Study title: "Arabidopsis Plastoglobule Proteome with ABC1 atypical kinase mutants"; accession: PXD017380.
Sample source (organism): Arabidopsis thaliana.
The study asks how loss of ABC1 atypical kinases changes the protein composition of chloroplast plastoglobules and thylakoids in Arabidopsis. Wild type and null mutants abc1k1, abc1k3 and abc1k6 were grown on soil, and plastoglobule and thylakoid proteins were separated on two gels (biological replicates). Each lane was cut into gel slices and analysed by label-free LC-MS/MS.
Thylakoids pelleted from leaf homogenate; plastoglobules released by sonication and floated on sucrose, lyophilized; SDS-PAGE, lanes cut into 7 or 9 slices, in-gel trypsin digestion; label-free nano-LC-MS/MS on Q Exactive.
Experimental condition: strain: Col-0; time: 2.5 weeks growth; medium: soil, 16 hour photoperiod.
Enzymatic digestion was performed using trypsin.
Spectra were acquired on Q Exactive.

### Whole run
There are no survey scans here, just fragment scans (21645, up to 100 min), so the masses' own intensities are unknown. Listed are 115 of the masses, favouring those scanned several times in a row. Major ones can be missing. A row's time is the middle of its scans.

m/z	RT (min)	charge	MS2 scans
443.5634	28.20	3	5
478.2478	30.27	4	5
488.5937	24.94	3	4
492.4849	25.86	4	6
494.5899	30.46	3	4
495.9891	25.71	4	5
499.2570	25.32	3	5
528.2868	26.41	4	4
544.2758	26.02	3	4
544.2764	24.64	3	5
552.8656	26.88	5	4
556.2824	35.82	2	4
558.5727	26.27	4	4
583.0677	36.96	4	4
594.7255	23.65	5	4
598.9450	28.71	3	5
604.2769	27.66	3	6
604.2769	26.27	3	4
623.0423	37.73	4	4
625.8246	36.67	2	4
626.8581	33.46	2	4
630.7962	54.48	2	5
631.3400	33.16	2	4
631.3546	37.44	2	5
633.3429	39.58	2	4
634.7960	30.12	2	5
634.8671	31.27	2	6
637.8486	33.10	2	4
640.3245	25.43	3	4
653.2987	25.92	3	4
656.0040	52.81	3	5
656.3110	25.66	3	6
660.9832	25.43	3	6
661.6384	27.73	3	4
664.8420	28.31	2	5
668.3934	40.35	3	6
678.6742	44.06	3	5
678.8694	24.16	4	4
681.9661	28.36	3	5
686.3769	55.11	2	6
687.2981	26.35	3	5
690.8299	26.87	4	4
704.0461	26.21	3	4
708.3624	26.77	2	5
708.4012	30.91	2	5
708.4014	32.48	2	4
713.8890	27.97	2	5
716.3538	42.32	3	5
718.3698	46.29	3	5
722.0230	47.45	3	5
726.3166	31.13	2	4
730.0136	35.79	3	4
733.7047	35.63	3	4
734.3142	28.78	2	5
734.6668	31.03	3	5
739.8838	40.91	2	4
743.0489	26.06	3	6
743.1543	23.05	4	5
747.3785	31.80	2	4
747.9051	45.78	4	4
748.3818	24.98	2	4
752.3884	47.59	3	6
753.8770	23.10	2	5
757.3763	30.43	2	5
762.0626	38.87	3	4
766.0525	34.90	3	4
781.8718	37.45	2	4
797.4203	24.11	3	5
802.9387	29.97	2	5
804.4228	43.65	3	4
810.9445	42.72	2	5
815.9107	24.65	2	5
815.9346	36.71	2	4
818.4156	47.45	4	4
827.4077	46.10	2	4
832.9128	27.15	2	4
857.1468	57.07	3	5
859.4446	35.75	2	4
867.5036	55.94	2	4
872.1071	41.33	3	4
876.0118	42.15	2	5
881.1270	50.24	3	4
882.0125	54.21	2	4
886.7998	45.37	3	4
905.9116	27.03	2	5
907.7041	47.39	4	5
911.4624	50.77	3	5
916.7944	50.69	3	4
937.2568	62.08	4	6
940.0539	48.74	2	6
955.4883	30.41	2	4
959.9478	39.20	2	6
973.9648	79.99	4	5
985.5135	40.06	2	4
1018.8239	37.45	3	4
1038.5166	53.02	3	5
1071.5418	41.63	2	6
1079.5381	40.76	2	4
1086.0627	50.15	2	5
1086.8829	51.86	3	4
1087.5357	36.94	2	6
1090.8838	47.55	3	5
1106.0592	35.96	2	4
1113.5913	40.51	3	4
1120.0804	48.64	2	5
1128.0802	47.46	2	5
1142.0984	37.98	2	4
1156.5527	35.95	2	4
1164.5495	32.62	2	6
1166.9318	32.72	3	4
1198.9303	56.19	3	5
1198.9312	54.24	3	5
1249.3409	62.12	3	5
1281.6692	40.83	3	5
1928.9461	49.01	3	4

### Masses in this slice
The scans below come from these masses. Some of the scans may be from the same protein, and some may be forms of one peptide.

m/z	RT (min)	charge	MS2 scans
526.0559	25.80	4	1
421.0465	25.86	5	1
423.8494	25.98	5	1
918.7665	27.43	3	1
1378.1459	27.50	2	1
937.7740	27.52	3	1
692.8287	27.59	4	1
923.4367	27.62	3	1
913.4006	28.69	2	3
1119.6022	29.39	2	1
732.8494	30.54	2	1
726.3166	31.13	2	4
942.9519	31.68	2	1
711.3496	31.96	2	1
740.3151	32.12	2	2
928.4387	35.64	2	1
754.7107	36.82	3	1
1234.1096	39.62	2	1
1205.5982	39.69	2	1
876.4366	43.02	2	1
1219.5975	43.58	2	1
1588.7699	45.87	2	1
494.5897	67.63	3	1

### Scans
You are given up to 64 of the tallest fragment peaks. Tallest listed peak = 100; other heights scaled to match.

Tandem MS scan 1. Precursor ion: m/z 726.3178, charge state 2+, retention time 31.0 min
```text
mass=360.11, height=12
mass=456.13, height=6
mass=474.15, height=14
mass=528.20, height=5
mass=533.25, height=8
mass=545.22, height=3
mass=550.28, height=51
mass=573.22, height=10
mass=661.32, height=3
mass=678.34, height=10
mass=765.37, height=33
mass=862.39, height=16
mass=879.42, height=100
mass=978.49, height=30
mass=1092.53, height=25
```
What each peak is:
ion	m/z
y_4	550.28
y_5	678.34
y_6	765.37
y_7	879.42
y_8	978.49
y_9	1092.53
b_3	360.11
b_4	474.15
b_5	573.22
y_4-NH3	533.25
y_5-NH3	661.32
y_7-NH3	862.39
a_5	545.22
Best candidate: DDENVNSQPFMR
ID confidence: 99%
Source protein: Ribulose bisphosphate carboxylase large chain (rbcL, O03042) (or a close relative)

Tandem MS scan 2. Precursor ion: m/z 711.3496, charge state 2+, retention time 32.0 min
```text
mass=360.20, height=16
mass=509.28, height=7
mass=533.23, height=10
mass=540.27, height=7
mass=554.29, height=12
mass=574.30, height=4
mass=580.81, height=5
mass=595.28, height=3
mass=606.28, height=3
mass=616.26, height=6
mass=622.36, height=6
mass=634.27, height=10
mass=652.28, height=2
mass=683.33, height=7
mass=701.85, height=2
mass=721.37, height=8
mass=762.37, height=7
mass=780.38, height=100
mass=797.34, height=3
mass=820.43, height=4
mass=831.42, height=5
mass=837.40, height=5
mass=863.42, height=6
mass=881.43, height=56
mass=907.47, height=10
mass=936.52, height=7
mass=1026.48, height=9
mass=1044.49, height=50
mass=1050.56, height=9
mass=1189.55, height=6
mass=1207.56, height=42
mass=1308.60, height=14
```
What each peak is:
ion	m/z
y_4	554.29
y_5	683.33
y_6	780.38
y_7	881.43
y_8	1044.49
y_9	1207.56
y_10	1308.60
y_6-H2O	762.37
y_7-H2O	863.42
y_8-H2O	1026.48
y_9-H2O	1189.55
y_9-H2O 2+	595.28
b_6-H2O	721.37
internal-PEYE(+14.02)	533.23
internal-PEYE(+14.02)T	634.27
Best candidate: LTYYTPEYE(+14.02)TK
ID confidence: 45%
Runners-up: LTYYTPE(+14.02)YETK - 40%
Too few site-determining ions to place the modification firmly.
Source protein: Ribulose bisphosphate carboxylase large chain (rbcL, O03042)

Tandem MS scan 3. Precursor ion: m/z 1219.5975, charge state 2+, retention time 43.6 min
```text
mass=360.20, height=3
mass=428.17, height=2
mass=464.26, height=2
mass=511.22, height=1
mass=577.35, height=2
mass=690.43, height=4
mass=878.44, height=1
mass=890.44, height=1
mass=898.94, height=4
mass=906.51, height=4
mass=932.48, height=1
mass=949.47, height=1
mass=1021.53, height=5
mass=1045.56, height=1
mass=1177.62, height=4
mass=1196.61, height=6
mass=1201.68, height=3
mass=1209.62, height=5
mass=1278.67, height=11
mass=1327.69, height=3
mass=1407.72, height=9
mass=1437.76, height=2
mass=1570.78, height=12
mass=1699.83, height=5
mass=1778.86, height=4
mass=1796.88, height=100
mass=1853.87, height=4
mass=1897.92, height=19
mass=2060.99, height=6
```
What each peak is:
ion	m/z
y_4	464.26
y_5	577.35
y_6	690.43
y_8	906.51
y_9	1021.53
y_10	1177.62
y_11	1278.67
y_12	1407.72
y_13	1570.78
y_14	1699.83
y_15	1796.88
y_15 2+	898.94
y_16	1897.92
y_16 2+	949.47
y_17	2060.99
y_15-H2O	1778.86
y_15-NH3 2+	890.44
b_3-H2O	360.20
Best candidate: LTYYTPEYETK(+27.99)DTDILAAFR
ID confidence: 90%
Source protein: Ribulose bisphosphate carboxylase large chain (rbcL, O03042)

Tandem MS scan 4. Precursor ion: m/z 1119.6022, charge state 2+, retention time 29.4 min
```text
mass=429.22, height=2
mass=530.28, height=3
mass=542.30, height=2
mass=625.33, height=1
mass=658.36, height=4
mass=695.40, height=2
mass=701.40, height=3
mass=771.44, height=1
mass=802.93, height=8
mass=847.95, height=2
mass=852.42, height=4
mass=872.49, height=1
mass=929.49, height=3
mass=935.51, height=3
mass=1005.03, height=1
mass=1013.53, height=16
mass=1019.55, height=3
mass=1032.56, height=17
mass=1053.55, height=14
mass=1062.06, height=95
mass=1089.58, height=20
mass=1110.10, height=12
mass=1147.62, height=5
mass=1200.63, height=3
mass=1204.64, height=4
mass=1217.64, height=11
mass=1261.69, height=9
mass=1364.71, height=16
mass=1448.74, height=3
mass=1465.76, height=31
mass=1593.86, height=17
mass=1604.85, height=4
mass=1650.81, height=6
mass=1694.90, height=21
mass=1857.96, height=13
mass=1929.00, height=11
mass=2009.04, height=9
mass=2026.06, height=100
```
What each peak is:
ion	m/z
y_6	701.40
y_8	935.51
y_9	1032.56
y_10	1089.58
y_11	1217.64
y_12	1364.71
y_13	1465.76
y_14	1593.86
y_15	1694.90
y_15 2+	847.95
y_16	1857.96
y_16 2+	929.49
y_17	1929.00
y_18	2026.06
y_18 2+	1013.53
y_19 2+	1062.06
b_5	542.30
b_7	771.44
b_8	872.49
b_9	1019.55
b_10	1147.62
b_11	1204.64
y_11-NH3	1200.63
y_13-NH3	1448.74
y_18-NH3	2009.04
y_19-NH3 2+	1053.55
b_6-H2O	625.33
parent-NH3 2+	1110.10
internal-PPAYTK	658.36
Best candidate: IPPAYTKTFQGPPHGIQVER as its M+2 isotope
ID confidence: 99%
Source protein: Ribulose bisphosphate carboxylase large chain (rbcL, O03042)

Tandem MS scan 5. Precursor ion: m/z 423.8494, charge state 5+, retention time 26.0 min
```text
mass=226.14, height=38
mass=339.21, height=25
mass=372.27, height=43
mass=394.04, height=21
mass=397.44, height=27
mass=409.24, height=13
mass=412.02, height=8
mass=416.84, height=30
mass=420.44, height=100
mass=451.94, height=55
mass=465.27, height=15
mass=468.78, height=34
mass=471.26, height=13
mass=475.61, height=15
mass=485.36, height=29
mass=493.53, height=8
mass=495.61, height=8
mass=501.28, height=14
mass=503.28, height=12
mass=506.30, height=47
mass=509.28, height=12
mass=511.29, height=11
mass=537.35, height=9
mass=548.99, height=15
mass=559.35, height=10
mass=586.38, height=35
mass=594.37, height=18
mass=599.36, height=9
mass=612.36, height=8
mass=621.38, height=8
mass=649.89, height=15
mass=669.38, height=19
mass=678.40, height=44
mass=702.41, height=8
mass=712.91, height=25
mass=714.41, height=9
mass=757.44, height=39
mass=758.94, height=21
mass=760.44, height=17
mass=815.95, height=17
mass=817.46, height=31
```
What each peak is:
ion	m/z
y_3	372.27
y_6	760.44
y_7	817.46
y_7 2+	409.24
y_12 3+	451.94
y_13 2+	758.94
y_13 3+	506.30
y_14 3+	548.99
b_4	471.26
b_5	599.36
b_11 2+	649.89
b_12 2+	678.40
b_14 2+	815.95
b_3-H2O	339.21
b_12-H2O 2+	669.38
parent-NH3 5+	420.44
Best candidate: DKLNKYGRPLLGC(+71.04)TIKPK
ID confidence: 40%
Source protein: Ribulose bisphosphate carboxylase large chain (rbcL, O03042), if the peptide is right

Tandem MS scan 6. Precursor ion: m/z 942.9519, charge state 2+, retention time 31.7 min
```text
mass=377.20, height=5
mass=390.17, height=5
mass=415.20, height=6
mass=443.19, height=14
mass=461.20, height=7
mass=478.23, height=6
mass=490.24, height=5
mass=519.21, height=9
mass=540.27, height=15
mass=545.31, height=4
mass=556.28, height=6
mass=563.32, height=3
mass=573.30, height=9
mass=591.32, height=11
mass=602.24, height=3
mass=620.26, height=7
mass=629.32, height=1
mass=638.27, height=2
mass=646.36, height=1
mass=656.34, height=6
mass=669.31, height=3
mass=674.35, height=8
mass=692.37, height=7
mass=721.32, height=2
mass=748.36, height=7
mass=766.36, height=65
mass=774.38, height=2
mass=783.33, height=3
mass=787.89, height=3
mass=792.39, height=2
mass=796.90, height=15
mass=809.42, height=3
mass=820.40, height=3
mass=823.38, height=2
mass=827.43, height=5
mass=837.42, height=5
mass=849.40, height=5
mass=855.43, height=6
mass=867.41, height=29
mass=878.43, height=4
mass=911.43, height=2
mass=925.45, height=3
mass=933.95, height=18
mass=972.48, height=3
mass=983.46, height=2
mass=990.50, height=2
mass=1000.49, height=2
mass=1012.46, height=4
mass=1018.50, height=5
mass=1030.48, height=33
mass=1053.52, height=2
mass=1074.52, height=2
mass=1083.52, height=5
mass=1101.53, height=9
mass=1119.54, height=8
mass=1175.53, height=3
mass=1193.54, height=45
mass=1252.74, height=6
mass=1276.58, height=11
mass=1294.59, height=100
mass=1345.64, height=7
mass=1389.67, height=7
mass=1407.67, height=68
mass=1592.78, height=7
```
What each peak is:
ion	m/z
y_3	377.20
y_4	540.27
y_5	669.31
y_6	766.36
y_7	867.41
y_8	1030.48
y_9	1193.54
y_10	1294.59
y_11	1407.67
y_12	1592.78
y_12 2+	796.90
y_13 2+	878.43
b_3	478.23
b_4	591.32
b_5	692.37
b_6	855.43
b_7	1018.50
b_8	1119.54
b_10	1345.64
y_6-H2O	748.36
y_7-H2O	849.40
y_8-H2O	1012.46
y_9-H2O	1175.53
y_10-H2O	1276.58
y_11-H2O	1389.67
y_12-H2O 2+	787.89
b_3-NH3	461.20
b_4-H2O	573.30
b_5-H2O	674.35
b_6-H2O	837.42
b_7-H2O	1000.49
b_8-H2O	1101.53
a_4	563.32
a_6	827.43
a_7	990.50
parent-H2O 2+	933.95
internal-PEY	390.17
internal-PEYE	519.21
internal-PEYET	620.26
Best candidate: EYK(+57.02)LTYYTPEYETK
ID confidence: 75%
Source protein: Ribulose bisphosphate carboxylase large chain (rbcL, O03042), if the peptide is right

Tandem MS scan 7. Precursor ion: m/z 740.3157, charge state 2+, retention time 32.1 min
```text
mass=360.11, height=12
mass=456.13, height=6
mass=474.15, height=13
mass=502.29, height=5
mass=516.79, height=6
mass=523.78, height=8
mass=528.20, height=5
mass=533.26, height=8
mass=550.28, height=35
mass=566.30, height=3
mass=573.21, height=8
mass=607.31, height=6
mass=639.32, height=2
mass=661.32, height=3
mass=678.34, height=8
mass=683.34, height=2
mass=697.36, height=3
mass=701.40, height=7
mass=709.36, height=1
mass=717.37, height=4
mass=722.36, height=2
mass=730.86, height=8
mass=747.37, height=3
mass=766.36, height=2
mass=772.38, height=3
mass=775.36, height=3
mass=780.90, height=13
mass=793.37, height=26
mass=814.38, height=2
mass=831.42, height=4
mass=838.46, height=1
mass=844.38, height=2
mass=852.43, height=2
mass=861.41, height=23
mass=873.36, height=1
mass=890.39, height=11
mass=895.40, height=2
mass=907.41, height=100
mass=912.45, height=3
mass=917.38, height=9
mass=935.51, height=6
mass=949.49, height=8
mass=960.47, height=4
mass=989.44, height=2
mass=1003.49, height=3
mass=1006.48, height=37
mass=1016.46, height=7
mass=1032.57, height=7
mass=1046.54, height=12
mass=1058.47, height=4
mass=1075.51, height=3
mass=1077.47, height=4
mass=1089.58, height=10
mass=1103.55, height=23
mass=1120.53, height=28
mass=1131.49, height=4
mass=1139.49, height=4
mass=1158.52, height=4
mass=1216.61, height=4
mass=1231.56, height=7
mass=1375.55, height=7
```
Against scan 1, the neutral mass is about 28.00 Da heavier. The peaks in common include scan 1's b_4, y_4 and y_5. Moved by the same mass: scan 1's y_6 to 793.37, y_7 to 907.41, y_8 to 1006.48, y_9 to 1120.53.
What each peak is:
ion	m/z
y_4	550.28
y_5	678.34
y_6	793.37
y_7	907.41
y_8	1006.48
y_9	1120.53
b_4	474.15
y_4-NH3	533.26
y_5-NH3	661.32
y_6-H2O	775.36
y_7-NH3	890.39
y_10-H2O	1231.56
Best candidate: DDENVNS(+27.99)QPFMR
ID confidence: 90%
Source protein: Ribulose bisphosphate carboxylase large chain (rbcL, O03042) (or a close relative)

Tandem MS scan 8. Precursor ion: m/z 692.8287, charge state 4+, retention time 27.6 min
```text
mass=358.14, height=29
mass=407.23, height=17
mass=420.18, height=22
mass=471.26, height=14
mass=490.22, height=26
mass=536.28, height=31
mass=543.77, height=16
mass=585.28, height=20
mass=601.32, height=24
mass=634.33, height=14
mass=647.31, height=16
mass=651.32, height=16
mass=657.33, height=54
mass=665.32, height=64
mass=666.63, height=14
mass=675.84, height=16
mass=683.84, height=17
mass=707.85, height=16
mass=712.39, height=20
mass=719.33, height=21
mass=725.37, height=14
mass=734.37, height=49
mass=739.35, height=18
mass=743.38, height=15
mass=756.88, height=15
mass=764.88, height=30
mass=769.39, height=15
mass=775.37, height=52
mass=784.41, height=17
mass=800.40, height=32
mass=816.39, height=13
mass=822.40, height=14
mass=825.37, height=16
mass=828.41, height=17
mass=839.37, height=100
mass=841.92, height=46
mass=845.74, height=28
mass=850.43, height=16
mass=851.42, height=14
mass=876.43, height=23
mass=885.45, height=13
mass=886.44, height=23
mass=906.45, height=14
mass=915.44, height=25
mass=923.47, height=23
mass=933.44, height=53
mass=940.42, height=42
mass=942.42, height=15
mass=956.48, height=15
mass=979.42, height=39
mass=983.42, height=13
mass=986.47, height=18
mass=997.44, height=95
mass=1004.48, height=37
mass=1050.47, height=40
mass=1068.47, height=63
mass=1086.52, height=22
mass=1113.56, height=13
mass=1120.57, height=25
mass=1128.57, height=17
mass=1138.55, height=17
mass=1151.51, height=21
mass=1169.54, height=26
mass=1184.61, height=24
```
What each peak is:
ion	m/z
y_3	407.23
y_4	536.28
y_5	665.32
y_6	839.37
y_6 2+	420.18
y_7	940.42
y_8	997.44
y_9	1068.47
y_10	1169.54
b_11	1138.55
b_12 2+	651.32
b_13 2+	707.85
b_14 2+	764.88
b_15 2+	800.40
b_17 2+	886.44
y_5-CH4SO	601.32
y_5-H2O	647.31
y_6-CH4SO	775.37
y_8-CH4SO	933.44
y_8-H2O	979.42
y_8-H2O 2+	490.22
y_9-CH4SO	1004.48
y_9-H2O	1050.47
y_10-H2O	1151.51
b_16-H2O 2+	841.92
b_19-H2O 2+	956.48
Best candidate: SQAETGEIKGHYLNATAGTC(+71.04)EEM(+15.99)IK
ID confidence: 45%
Runners-up: SQAETGEIKGHYLNATAGTC(+71.04)EEM(+15.99)LK - 45%
Mass alone cannot separate the I and L versions.
Source protein: Ribulose bisphosphate carboxylase large chain (rbcL, O03042)

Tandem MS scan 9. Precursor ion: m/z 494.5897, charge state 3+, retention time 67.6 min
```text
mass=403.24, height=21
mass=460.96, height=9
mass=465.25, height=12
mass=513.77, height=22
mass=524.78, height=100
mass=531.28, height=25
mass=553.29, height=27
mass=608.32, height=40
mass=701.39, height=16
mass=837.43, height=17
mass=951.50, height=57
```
What each peak is:
ion	m/z
y_4	531.28
y_6	701.39
y_8	951.50
y_9 2+	524.78
y_10 2+	553.29
y_7-NH3	837.43
y_11-H2O 2+	608.32
Best candidate: TFQGPPH(+15.99)GIQVER
ID confidence: 25%
Runners-up: TFQGPP(+15.99)HGIQVER - 15%
Too few site-determining ions to place the modification firmly.
Source protein: Ribulose bisphosphate carboxylase large chain (rbcL, O03042), if the peptide is right

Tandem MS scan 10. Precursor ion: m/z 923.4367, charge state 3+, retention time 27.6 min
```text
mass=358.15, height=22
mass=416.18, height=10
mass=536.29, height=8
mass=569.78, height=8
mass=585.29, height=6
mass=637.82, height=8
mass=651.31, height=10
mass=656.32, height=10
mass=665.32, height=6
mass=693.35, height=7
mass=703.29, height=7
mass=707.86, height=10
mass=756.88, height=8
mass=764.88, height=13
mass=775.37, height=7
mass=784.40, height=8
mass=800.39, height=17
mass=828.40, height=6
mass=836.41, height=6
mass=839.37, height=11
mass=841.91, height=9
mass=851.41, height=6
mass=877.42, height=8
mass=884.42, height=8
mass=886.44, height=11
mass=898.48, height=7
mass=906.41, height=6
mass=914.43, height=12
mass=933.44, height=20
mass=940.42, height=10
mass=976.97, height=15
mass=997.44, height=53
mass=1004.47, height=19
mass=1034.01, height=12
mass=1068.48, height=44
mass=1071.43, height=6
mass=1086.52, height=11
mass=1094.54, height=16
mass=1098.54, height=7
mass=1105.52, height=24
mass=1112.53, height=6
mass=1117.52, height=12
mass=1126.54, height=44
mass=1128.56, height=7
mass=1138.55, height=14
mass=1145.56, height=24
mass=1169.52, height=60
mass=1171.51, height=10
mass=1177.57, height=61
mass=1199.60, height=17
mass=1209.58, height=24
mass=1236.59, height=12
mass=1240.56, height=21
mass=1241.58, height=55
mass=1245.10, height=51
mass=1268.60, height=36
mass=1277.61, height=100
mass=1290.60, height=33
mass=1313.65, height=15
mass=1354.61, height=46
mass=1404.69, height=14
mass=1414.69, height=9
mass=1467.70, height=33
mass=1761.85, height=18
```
What each peak is:
ion	m/z
y_5	665.32
y_6	839.37
y_7	940.42
y_8	997.44
y_9	1068.48
y_10	1169.52
y_11	1240.56
y_12	1354.61
y_13	1467.70
y_17 2+	976.97
y_20 2+	1126.54
y_22 2+	1241.58
b_4	416.18
b_7	703.29
b_11	1138.55
b_11 2+	569.78
b_12 2+	651.31
b_13	1414.69
b_13 2+	707.86
b_14 2+	764.88
b_15 2+	800.39
b_17 2+	886.44
y_6-CH4SO	775.37
y_8-CH4SO	933.44
y_9-CH4SO	1004.47
y_10-CH4SO	1105.52
y_12-CH4SO	1290.60
y_20-CH4SO 2+	1094.54
y_23-NH3 2+	1268.60
b_16-H2O 2+	841.91
b_17-H2O 2+	877.42
internal-GHY	358.15
Best candidate: SQAETGEIKGHYLNATAGTC(+71.04)EEM(+15.99)IK
ID confidence: 45%
Runners-up: SQAETGEIKGHYLNATAGTC(+71.04)EEM(+15.99)LK - 45%
Mass alone cannot separate the I and L versions.
Source protein: Ribulose bisphosphate carboxylase large chain (rbcL, O03042)

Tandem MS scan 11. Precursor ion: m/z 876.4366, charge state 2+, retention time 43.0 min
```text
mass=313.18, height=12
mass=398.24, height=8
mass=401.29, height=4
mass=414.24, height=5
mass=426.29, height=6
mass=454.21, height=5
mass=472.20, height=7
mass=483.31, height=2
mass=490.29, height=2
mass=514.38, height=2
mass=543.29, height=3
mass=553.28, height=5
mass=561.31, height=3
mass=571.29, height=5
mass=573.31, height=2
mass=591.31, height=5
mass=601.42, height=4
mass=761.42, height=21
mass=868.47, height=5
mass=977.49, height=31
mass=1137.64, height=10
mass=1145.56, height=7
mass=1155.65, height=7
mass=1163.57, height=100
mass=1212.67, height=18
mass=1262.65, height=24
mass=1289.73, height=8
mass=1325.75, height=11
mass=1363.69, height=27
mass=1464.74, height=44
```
What each peak is:
ion	m/z
y_5	591.31
y_7	761.42
y_9	977.49
y_10	1163.57
y_11	1262.65
y_12	1363.69
y_13	1464.74
y_5-H2O	573.31
y_10-H2O	1145.56
b_5-H2O	571.29
Best candidate: TWTTVWTDGLTSLDR
ID confidence: 99%
Source protein: Ribulose bisphosphate carboxylase large chain (rbcL, O03042)

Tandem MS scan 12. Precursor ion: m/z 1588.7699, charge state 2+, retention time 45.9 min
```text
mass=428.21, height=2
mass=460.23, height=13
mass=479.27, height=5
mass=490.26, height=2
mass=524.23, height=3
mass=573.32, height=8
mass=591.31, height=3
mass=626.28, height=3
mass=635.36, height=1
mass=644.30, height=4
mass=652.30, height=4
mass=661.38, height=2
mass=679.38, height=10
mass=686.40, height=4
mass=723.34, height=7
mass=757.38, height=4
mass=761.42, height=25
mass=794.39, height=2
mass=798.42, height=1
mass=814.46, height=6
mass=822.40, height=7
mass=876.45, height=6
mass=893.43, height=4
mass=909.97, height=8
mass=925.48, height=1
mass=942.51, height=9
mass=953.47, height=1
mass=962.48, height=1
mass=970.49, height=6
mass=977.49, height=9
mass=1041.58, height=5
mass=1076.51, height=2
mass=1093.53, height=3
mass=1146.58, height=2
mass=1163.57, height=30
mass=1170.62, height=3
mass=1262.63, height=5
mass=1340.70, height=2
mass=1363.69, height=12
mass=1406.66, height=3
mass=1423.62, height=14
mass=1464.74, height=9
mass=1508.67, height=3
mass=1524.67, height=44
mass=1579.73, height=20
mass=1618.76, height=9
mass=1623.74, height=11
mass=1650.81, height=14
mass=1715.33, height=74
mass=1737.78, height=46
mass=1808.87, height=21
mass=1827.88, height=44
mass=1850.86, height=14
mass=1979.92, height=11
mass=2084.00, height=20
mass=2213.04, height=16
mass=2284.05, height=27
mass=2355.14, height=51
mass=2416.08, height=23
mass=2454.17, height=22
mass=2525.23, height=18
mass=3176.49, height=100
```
Against scan 11, the neutral mass is about 1424.67 Da heavier. The peaks in common include scan 11's y_5, y_7, y_9, y_10, y_11, y_12 and y_13.
What each peak is:
ion	m/z
y_4	490.26
y_5	591.31
y_7	761.42
y_8	876.45
y_9	977.49
y_10	1163.57
y_11	1262.63
y_12	1363.69
y_13	1464.74
y_14	1650.81
y_16	1808.87
y_19	2084.00
y_20	2213.04
y_21	2284.05
y_22	2355.14
y_23	2454.17
y_24	2525.23
b_5	524.23
b_7	652.30
b_8	723.34
b_9	822.40
b_10	893.43
b_12	1093.53
b_24	2416.08
y_18-NH3	1979.92
b_17-H2O	1508.67
parent-H2O 2+	1579.73
parent	3176.49
Best candidate: PPEEAGAAVAAESSTGTWTTVWTDGLTSLDR
ID confidence: 90%
Source protein: Ribulose bisphosphate carboxylase large chain (rbcL, O03042)

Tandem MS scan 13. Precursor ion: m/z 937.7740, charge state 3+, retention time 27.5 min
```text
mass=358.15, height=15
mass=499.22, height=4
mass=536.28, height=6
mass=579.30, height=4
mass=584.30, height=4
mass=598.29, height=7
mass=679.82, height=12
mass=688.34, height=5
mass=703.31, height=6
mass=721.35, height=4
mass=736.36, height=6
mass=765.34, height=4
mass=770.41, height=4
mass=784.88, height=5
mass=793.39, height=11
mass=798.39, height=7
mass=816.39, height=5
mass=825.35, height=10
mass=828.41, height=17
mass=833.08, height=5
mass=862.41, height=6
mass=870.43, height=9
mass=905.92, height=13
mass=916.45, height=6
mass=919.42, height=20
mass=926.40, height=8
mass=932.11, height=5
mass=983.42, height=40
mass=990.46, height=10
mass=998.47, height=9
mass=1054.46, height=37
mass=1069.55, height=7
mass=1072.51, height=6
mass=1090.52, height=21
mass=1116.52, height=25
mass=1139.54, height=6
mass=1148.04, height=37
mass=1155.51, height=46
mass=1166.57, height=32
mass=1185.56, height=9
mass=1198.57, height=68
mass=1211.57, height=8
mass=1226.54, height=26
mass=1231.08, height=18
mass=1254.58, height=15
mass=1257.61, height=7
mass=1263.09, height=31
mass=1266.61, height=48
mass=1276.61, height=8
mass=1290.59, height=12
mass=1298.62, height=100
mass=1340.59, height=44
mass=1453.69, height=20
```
What each peak is:
ion	m/z
y_4	536.28
y_6	825.35
y_7	926.40
y_8	983.42
y_9	1054.46
y_10	1155.51
y_11	1226.54
y_12	1340.59
y_13	1453.69
y_16 2+	905.92
y_17 2+	998.47
y_20 2+	1148.04
y_21 2+	1198.57
y_22 2+	1263.09
y_23 2+	1298.62
b_7	703.31
b_8	816.39
b_11 2+	598.29
b_12 2+	679.82
b_13 2+	736.36
b_14 2+	793.39
y_8-CH4SO	919.42
y_9-CH4SO	990.46
y_20-NH3 2+	1139.54
y_21-CH4SO 2+	1166.57
y_22-NH3 2+	1254.58
y_23-CH4SO 2+	1266.61
b_5-H2O	499.22
b_14-NH3 2+	784.88
b_16-H2O 2+	870.43
parent-NH3 3+	932.11
Best candidate: SQAETGEIK(+57.02)GHYLNATAGTC(+57.02)EEM(+15.99)IK
ID confidence: 30%
Runners-up: SQAETGEIK(+57.02)GHYLNATAGTC(+57.02)EEM(+15.99)LK - 30%; SQAETGEIKGH(+57.02)YLNATAGTC(+57.02)EEM(+15.99)IK - 15%
Source protein: Ribulose bisphosphate carboxylase large chain (rbcL, O03042), if the peptide is right

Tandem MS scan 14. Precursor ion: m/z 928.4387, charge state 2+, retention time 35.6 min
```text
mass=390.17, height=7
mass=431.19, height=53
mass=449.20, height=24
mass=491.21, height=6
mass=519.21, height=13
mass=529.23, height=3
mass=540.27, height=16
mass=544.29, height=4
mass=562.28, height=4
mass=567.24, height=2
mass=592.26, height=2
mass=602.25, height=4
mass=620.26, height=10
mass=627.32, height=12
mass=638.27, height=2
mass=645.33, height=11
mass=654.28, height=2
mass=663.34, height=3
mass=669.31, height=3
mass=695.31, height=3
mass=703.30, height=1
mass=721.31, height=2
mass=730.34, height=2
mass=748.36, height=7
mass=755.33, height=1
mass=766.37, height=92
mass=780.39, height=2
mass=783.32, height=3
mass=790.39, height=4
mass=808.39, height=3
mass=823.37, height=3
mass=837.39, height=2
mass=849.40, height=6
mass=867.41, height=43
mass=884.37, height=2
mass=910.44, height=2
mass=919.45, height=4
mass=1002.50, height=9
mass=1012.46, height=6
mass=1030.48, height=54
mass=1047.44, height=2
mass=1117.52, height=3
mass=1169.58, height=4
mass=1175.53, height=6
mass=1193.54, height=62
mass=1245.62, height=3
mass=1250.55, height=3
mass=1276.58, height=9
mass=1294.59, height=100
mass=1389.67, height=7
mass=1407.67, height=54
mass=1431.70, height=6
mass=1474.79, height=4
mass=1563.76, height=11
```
What each peak is:
ion	m/z
y_4	540.27
y_5	669.31
y_6	766.37
y_7	867.41
y_8	1030.48
y_9	1193.54
y_10	1294.59
y_11	1407.67
y_12	1563.76
b_3	449.20
b_5	663.34
y_6-H2O	748.36
y_7-H2O	849.40
y_8-H2O	1012.46
y_9-H2O	1175.53
y_10-H2O	1276.58
y_11-H2O	1389.67
b_3-H2O	431.19
b_5-H2O	645.33
b_6-H2O	808.39
internal-PEY	390.17
internal-YTPE	491.21
internal-PEYE	519.21
internal-TYYT	529.23
internal-PEYET	620.26
Best candidate: EYK(+27.99)LTYYTPEYETK
ID confidence: 90%
Source protein: Ribulose bisphosphate carboxylase large chain (rbcL, O03042)

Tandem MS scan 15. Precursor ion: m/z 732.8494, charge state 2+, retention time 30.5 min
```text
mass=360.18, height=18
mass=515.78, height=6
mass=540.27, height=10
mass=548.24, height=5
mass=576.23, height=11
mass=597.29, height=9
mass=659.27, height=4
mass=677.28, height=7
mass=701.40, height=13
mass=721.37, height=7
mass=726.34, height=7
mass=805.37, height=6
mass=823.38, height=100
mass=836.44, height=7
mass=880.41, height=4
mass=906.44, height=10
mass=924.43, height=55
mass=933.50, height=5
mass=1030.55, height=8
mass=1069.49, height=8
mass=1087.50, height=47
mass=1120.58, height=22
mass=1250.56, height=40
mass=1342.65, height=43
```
What each peak is:
ion	m/z
y_4	540.27
y_6	823.38
y_7	924.43
y_8	1087.50
y_9	1250.56
y_6-H2O	805.37
y_8-H2O	1069.49
internal-YTPE(+57.02)	548.24
internal-PE(+57.02)YE	576.23
Best candidate: LTYYTPE(+57.02)YETK
ID confidence: 30%
Runners-up: LTYYTPEYETK(+57.02) - 25%; LTYYTPEYE(+57.02)TK - 20%
Too few site-determining ions to place the modification firmly.
Source protein: Ribulose bisphosphate carboxylase large chain (rbcL, O03042), if the peptide is right

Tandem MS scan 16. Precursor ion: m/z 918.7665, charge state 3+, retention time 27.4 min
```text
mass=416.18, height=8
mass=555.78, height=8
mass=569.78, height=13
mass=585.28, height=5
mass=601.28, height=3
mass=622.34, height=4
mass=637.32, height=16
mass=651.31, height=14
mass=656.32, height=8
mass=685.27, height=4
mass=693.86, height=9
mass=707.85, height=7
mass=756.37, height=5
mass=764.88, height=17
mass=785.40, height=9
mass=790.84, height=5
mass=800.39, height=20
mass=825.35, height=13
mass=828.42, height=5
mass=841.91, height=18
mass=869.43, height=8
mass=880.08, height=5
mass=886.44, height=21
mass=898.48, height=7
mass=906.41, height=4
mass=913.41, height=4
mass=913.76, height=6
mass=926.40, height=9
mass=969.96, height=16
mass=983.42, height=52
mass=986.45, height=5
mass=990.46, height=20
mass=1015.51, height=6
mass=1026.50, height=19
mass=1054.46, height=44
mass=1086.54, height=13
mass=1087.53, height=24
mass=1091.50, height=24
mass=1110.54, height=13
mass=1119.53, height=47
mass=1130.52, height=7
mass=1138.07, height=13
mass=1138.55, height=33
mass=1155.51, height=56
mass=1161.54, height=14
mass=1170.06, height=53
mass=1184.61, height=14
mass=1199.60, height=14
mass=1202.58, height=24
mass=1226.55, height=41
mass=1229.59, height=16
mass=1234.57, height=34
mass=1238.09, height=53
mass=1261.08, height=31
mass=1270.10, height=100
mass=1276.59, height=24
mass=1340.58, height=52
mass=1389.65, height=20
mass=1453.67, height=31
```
What each peak is:
ion	m/z
y_6	825.35
y_7	926.40
y_8	983.42
y_9	1054.46
y_10	1155.51
y_11	1226.55
y_12	1340.58
y_13	1453.67
y_17 2+	969.96
y_18 2+	1026.50
y_20 2+	1119.53
y_21 2+	1170.06
y_22 2+	1234.57
y_23 2+	1270.10
b_4	416.18
b_11	1138.55
b_11 2+	569.78
b_12 2+	651.31
b_13 2+	707.85
b_14 2+	764.88
b_15 2+	800.39
b_17 2+	886.44
y_9-CH4SO	990.46
y_12-CH4SO	1276.59
y_20-CH4SO 2+	1087.53
y_20-H2O 2+	1110.54
y_21-CH4SO 2+	1138.07
y_21-NH3 2+	1161.54
y_22-CH4SO 2+	1202.58
y_23-CH4SO 2+	1238.09
y_23-H2O 2+	1261.08
b_7-H2O	685.27
b_14-NH3 2+	756.37
b_16-H2O 2+	841.91
Best candidate: SQAETGEIKGHYLNATAGTC(+57.02)EEM(+15.99)IK
ID confidence: 50%
Runners-up: SQAETGEIKGHYLNATAGTC(+57.02)EEM(+15.99)LK - 50%
Mass alone cannot separate the I and L versions.
Source protein: Ribulose bisphosphate carboxylase large chain (rbcL, O03042)

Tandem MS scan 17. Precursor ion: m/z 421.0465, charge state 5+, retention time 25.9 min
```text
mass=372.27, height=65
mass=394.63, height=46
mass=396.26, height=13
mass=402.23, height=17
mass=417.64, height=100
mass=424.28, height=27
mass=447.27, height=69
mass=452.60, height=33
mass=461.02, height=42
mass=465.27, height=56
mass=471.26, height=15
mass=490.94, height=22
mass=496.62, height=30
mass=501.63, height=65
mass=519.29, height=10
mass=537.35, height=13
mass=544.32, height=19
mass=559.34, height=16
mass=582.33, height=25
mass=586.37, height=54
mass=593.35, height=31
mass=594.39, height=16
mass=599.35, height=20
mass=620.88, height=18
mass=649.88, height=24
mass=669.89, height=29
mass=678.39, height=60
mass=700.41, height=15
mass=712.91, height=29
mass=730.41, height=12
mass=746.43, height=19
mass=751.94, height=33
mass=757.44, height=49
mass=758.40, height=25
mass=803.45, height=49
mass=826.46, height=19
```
What each peak is:
ion	m/z
y_3	372.27
y_6	746.43
y_7	803.45
y_7 2+	402.23
y_12 3+	447.27
y_13 2+	751.94
y_13 3+	501.63
y_14 3+	544.32
y_15 3+	582.33
b_4	471.26
b_5	599.35
b_11 2+	649.88
b_12 2+	678.39
b_12 3+	452.60
b_13 2+	758.40
parent-NH3 5+	417.64
internal-LNKY	519.29
Best candidate: DKLNKYGRPLLGC(+57.02)TIKPK
ID confidence: 90%
Source protein: Ribulose bisphosphate carboxylase large chain (rbcL, O03042)

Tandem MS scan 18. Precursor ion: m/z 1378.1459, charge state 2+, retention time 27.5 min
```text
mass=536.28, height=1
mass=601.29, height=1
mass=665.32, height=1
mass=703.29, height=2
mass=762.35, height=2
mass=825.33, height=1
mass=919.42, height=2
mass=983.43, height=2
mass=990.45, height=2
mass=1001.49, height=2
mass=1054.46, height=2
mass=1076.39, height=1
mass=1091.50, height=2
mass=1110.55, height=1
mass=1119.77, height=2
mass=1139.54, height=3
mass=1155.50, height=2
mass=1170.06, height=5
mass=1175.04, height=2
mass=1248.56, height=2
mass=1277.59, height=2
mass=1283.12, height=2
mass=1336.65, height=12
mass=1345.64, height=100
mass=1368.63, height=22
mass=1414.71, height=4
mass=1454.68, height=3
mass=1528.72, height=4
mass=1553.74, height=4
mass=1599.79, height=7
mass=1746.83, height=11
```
What each peak is:
ion	m/z
y_4	536.28
y_5	665.32
y_8	983.43
y_9	1054.46
y_10	1155.50
y_21 2+	1170.06
b_7	703.29
b_10	1001.49
b_13	1414.71
b_14	1528.72
b_15	1599.79
y_8-CH4SO	919.42
y_20-H2O 2+	1110.55
parent-CH4SO 2+	1345.64
parent-H2O 2+	1368.63
Best candidate: SQAETGEIKGHYLNATAGTC(+57.02)EEM(+15.99)IK as its M+1 isotope
ID confidence: 45%
Runners-up: SQAETGEIKGHYLNATAGTC(+57.02)EEM(+15.99)LK as its M+1 isotope - 45%
Mass alone cannot separate the I and L versions.
Source protein: Ribulose bisphosphate carboxylase large chain (rbcL, O03042)

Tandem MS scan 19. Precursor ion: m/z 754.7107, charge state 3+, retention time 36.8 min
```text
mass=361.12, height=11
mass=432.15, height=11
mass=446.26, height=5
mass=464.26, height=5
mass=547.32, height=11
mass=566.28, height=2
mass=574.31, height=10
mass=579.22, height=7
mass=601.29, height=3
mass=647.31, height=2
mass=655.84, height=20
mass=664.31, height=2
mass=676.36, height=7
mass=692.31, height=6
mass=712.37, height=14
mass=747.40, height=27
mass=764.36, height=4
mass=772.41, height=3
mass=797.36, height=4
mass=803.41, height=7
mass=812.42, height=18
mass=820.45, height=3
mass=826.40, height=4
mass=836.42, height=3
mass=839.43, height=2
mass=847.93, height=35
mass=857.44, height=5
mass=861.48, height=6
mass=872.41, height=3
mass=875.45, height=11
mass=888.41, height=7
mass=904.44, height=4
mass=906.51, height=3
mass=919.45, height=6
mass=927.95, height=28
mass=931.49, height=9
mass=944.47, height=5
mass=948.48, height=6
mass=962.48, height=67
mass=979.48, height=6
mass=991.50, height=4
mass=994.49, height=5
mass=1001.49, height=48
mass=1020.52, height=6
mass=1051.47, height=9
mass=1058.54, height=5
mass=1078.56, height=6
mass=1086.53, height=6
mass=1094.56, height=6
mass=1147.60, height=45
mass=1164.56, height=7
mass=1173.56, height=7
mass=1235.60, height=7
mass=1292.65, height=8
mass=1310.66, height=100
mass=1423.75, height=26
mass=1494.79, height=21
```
What each peak is:
ion	m/z
y_4	446.26
y_5	547.32
y_6	676.36
y_7	747.40
y_8	875.45
y_9	962.48
y_10	1147.60
y_10 2+	574.31
y_11	1310.66
y_11 2+	655.84
y_12	1423.75
y_12 2+	712.37
y_13	1494.79
y_14 2+	812.42
y_15 2+	847.93
y_16 2+	927.95
y_17 2+	1001.49
y_8-H2O	857.44
y_9-H2O	944.47
y_11-H2O	1292.65
y_14-H2O 2+	803.41
y_15-NH3 2+	839.43
y_16-NH3 2+	919.45
internal-C(+57.02)AE	361.12
Best candidate: FLFC(+57.02)AEAIYK(+57.02)SQAETGEIK
ID confidence: 90%
Source protein: Ribulose bisphosphate carboxylase large chain (rbcL, O03042)

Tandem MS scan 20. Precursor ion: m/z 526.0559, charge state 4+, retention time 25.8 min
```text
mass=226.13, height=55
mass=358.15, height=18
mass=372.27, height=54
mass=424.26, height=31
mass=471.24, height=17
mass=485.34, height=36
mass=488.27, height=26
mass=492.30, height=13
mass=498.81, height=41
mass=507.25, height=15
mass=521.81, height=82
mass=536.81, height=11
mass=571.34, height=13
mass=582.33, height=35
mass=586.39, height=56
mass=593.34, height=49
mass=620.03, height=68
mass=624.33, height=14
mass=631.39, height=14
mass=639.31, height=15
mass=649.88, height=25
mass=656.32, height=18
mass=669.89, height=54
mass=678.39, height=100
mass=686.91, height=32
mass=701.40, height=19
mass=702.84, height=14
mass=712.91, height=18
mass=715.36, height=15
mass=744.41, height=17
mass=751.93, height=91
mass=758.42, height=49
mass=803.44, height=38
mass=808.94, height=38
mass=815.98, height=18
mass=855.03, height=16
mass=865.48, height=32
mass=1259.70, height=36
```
Same neutral mass as scan 17, in a different charge state and at about the same time. Shared peaks include scan 17's b_11 2+, b_12 2+, y_7, y_13 2+ and y_15 3+.
What each peak is:
ion	m/z
y_4	485.34
y_5	586.39
y_7	803.44
y_13 2+	751.93
y_14 2+	815.98
y_15 3+	582.33
y_16 3+	620.03
b_8 2+	488.27
b_9 2+	536.81
b_10 2+	593.34
b_11 2+	649.88
b_12 2+	678.39
b_13 2+	758.42
b_14 2+	808.94
b_15 2+	865.48
b_6-H2O	744.41
Best candidate: DKLNKYGRPLLGC(+57.02)TIKPK
ID confidence: 99%
Source protein: Ribulose bisphosphate carboxylase large chain (rbcL, O03042)

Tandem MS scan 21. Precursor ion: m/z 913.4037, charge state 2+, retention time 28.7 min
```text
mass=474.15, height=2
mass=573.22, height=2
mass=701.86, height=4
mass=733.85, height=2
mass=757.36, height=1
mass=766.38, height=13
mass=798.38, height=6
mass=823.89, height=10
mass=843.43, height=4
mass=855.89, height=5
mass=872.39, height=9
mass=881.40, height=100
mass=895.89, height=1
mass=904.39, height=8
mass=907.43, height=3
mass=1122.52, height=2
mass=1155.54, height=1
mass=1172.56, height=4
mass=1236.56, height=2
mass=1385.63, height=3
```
What each peak is:
ion	m/z
y_11 2+	733.85
y_12 2+	798.38
y_13 2+	855.89
b_4	474.15
b_5	573.22
y_6-NH3	907.43
y_8-NH3	1122.52
y_9-NH3	1236.56
y_12-CH4SO 2+	766.38
y_13-CH4SO 2+	823.89
parent-CH4SO 2+	881.40
parent-H2O 2+	904.39
Best candidate: DDENVNSQPFM(+15.99)RW(+15.99)R
ID confidence: 30%
Runners-up: DDENVNSQP(+15.99)FM(+15.99)RWR - 5%
Too few site-determining ions to place the modification firmly.
Source protein: Ribulose bisphosphate carboxylase large chain (rbcL, O03042) (or a close relative), if the peptide is right

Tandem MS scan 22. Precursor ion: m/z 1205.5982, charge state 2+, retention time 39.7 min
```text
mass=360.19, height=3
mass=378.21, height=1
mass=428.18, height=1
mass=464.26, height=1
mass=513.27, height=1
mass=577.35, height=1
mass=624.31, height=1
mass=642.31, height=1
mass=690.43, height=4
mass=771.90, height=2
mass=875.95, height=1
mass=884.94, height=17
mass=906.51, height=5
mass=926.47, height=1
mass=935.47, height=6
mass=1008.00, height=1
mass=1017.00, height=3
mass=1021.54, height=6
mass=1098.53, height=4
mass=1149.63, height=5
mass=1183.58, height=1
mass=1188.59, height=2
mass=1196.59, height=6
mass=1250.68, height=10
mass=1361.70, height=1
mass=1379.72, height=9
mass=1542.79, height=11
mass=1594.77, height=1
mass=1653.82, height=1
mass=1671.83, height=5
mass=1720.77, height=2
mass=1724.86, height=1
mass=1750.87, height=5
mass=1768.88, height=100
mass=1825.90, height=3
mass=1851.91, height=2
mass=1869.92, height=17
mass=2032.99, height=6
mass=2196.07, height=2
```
Compared with scan 3, the neutral mass is about 28.00 Da lighter. The peaks in common include scan 3's y_5, y_6, y_8 and y_9. Moved by the same mass: scan 3's y_10 to 1149.63, y_11 to 1250.68, y_12 to 1379.72, y_13 to 1542.79, y_14 to 1671.83.
What each peak is:
ion	m/z
y_5	577.35
y_6	690.43
y_8	906.51
y_9	1021.54
y_10	1149.63
y_11	1250.68
y_12	1379.72
y_13	1542.79
y_13 2+	771.90
y_14	1671.83
y_15	1768.88
y_15 2+	884.94
y_16	1869.92
y_16 2+	935.47
y_17	2032.99
y_17 2+	1017.00
y_18	2196.07
y_18 2+	1098.53
b_3	378.21
b_5	642.31
b_14	1720.77
y_12-H2O	1361.70
y_14-H2O	1653.82
y_15-H2O	1750.87
y_15-H2O 2+	875.95
y_16-H2O	1851.91
y_16-H2O 2+	926.47
y_17-H2O 2+	1008.00
b_3-H2O	360.19
b_5-H2O	624.31
parent-H2O 2+	1196.59
internal-TYY	428.18
Best candidate: LTYYTPEYETKDTDILAAFR
ID confidence: 99%
Source protein: Ribulose bisphosphate carboxylase large chain (rbcL, O03042)

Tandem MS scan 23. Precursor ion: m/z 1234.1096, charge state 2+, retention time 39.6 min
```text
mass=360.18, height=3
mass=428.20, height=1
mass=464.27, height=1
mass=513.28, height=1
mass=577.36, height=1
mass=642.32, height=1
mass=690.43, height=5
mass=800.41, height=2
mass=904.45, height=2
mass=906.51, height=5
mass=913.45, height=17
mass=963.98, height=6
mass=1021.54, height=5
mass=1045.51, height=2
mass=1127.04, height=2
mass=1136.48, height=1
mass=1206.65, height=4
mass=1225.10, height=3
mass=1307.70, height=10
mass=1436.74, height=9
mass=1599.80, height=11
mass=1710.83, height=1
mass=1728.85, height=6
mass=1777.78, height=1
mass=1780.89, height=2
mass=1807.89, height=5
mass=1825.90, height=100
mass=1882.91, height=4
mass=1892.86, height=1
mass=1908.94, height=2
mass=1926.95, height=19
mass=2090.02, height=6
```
Relative to scan 22, the neutral mass is about 57.02 Da heavier. Recurring here: scan 22's b_5, y_6, y_8 and y_9. Moved by the same mass: scan 22's b_14 to 1777.78, y_10 to 1206.65, y_11 to 1307.70, y_12 to 1436.74, y_13 to 1599.80.
What each peak is:
ion	m/z
y_4	464.27
y_6	690.43
y_8	906.51
y_9	1021.54
y_10	1206.65
y_11	1307.70
y_12	1436.74
y_13	1599.80
y_13 2+	800.41
y_14	1728.85
y_15	1825.90
y_15 2+	913.45
y_16	1926.95
y_16 2+	963.98
y_17	2090.02
y_17 2+	1045.51
y_18 2+	1127.04
b_5	642.32
b_14	1777.78
y_14-H2O	1710.83
y_15-H2O	1807.89
y_15-H2O 2+	904.45
y_16-H2O	1908.94
parent-H2O 2+	1225.10
Best candidate: LTYYTPEYETK(+57.02)DTDILAAFR
ID confidence: 90%
Source protein: Ribulose bisphosphate carboxylase large chain (rbcL, O03042)

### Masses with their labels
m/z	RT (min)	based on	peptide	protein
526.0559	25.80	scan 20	DKLNKYGRPLLGC(+57.02)TIKPK	rbcL
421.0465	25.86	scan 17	DKLNKYGRPLLGC(+57.02)TIKPK	rbcL
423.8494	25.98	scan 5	DKLNKYGRPLLGC(+71.04)TIKPK (only a guess)	rbcL, if the peptide is right
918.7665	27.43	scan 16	SQAETGEIKGHYLNATAGTC(+57.02)EEM(+15.99)IK (I or L uncertain)	rbcL
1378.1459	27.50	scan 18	SQAETGEIKGHYLNATAGTC(+57.02)EEM(+15.99)IK as its M+1 isotope (I or L uncertain)	rbcL
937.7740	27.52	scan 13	SQAETGEIK(+57.02)GHYLNATAGTC(+57.02)EEM(+15.99)IK (only a guess)	rbcL, if the peptide is right
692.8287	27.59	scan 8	SQAETGEIKGHYLNATAGTC(+71.04)EEM(+15.99)IK (I or L uncertain)	rbcL
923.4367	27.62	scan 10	SQAETGEIKGHYLNATAGTC(+71.04)EEM(+15.99)IK (I or L uncertain)	rbcL
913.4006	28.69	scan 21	DDENVNSQPFM(+15.99)RW(+15.99)R (only a guess)	rbcL (or a close relative), if the peptide is right
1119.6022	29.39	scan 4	IPPAYTKTFQGPPHGIQVER as its M+2 isotope	rbcL
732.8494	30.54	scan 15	LTYYTPE(+57.02)YETK (only a guess)	rbcL, if the peptide is right
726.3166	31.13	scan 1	DDENVNSQPFMR	rbcL (or a close relative)
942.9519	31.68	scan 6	EYK(+57.02)LTYYTPEYETK (uncertain)	rbcL, if the peptide is right
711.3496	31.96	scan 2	LTYYTPEYE(+14.02)TK (site uncertain)	rbcL
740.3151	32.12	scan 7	DDENVNS(+27.99)QPFMR	rbcL (or a close relative)
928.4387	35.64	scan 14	EYK(+27.99)LTYYTPEYETK	rbcL
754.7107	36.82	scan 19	FLFC(+57.02)AEAIYK(+57.02)SQAETGEIK	rbcL
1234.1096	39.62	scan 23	LTYYTPEYETK(+57.02)DTDILAAFR	rbcL
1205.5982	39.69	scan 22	LTYYTPEYETKDTDILAAFR	rbcL
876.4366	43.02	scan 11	TWTTVWTDGLTSLDR	rbcL
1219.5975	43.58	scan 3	LTYYTPEYETK(+27.99)DTDILAAFR	rbcL
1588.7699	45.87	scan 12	PPEEAGAAVAAESSTGTWTTVWTDGLTSLDR	rbcL
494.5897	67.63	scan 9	TFQGPPH(+15.99)GIQVER (only a guess)	rbcL, if the peptide is right

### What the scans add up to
- Scans 1, 2, 3, 4, 7, 8, 10, 11, 12, 14, 16, 17, 18, 19, 20, 22 and 23: 10 peptides of Ribulose bisphosphate carboxylase large chain (rbcL, O03042). These scans cover residues 19-41, 49-79, 140-177, 202-213 and 218-252 of its 479 residues. 1 of the peptides could also come from a close relative. Scans 5, 6, 9, 13, 15 and 21 may belong here too.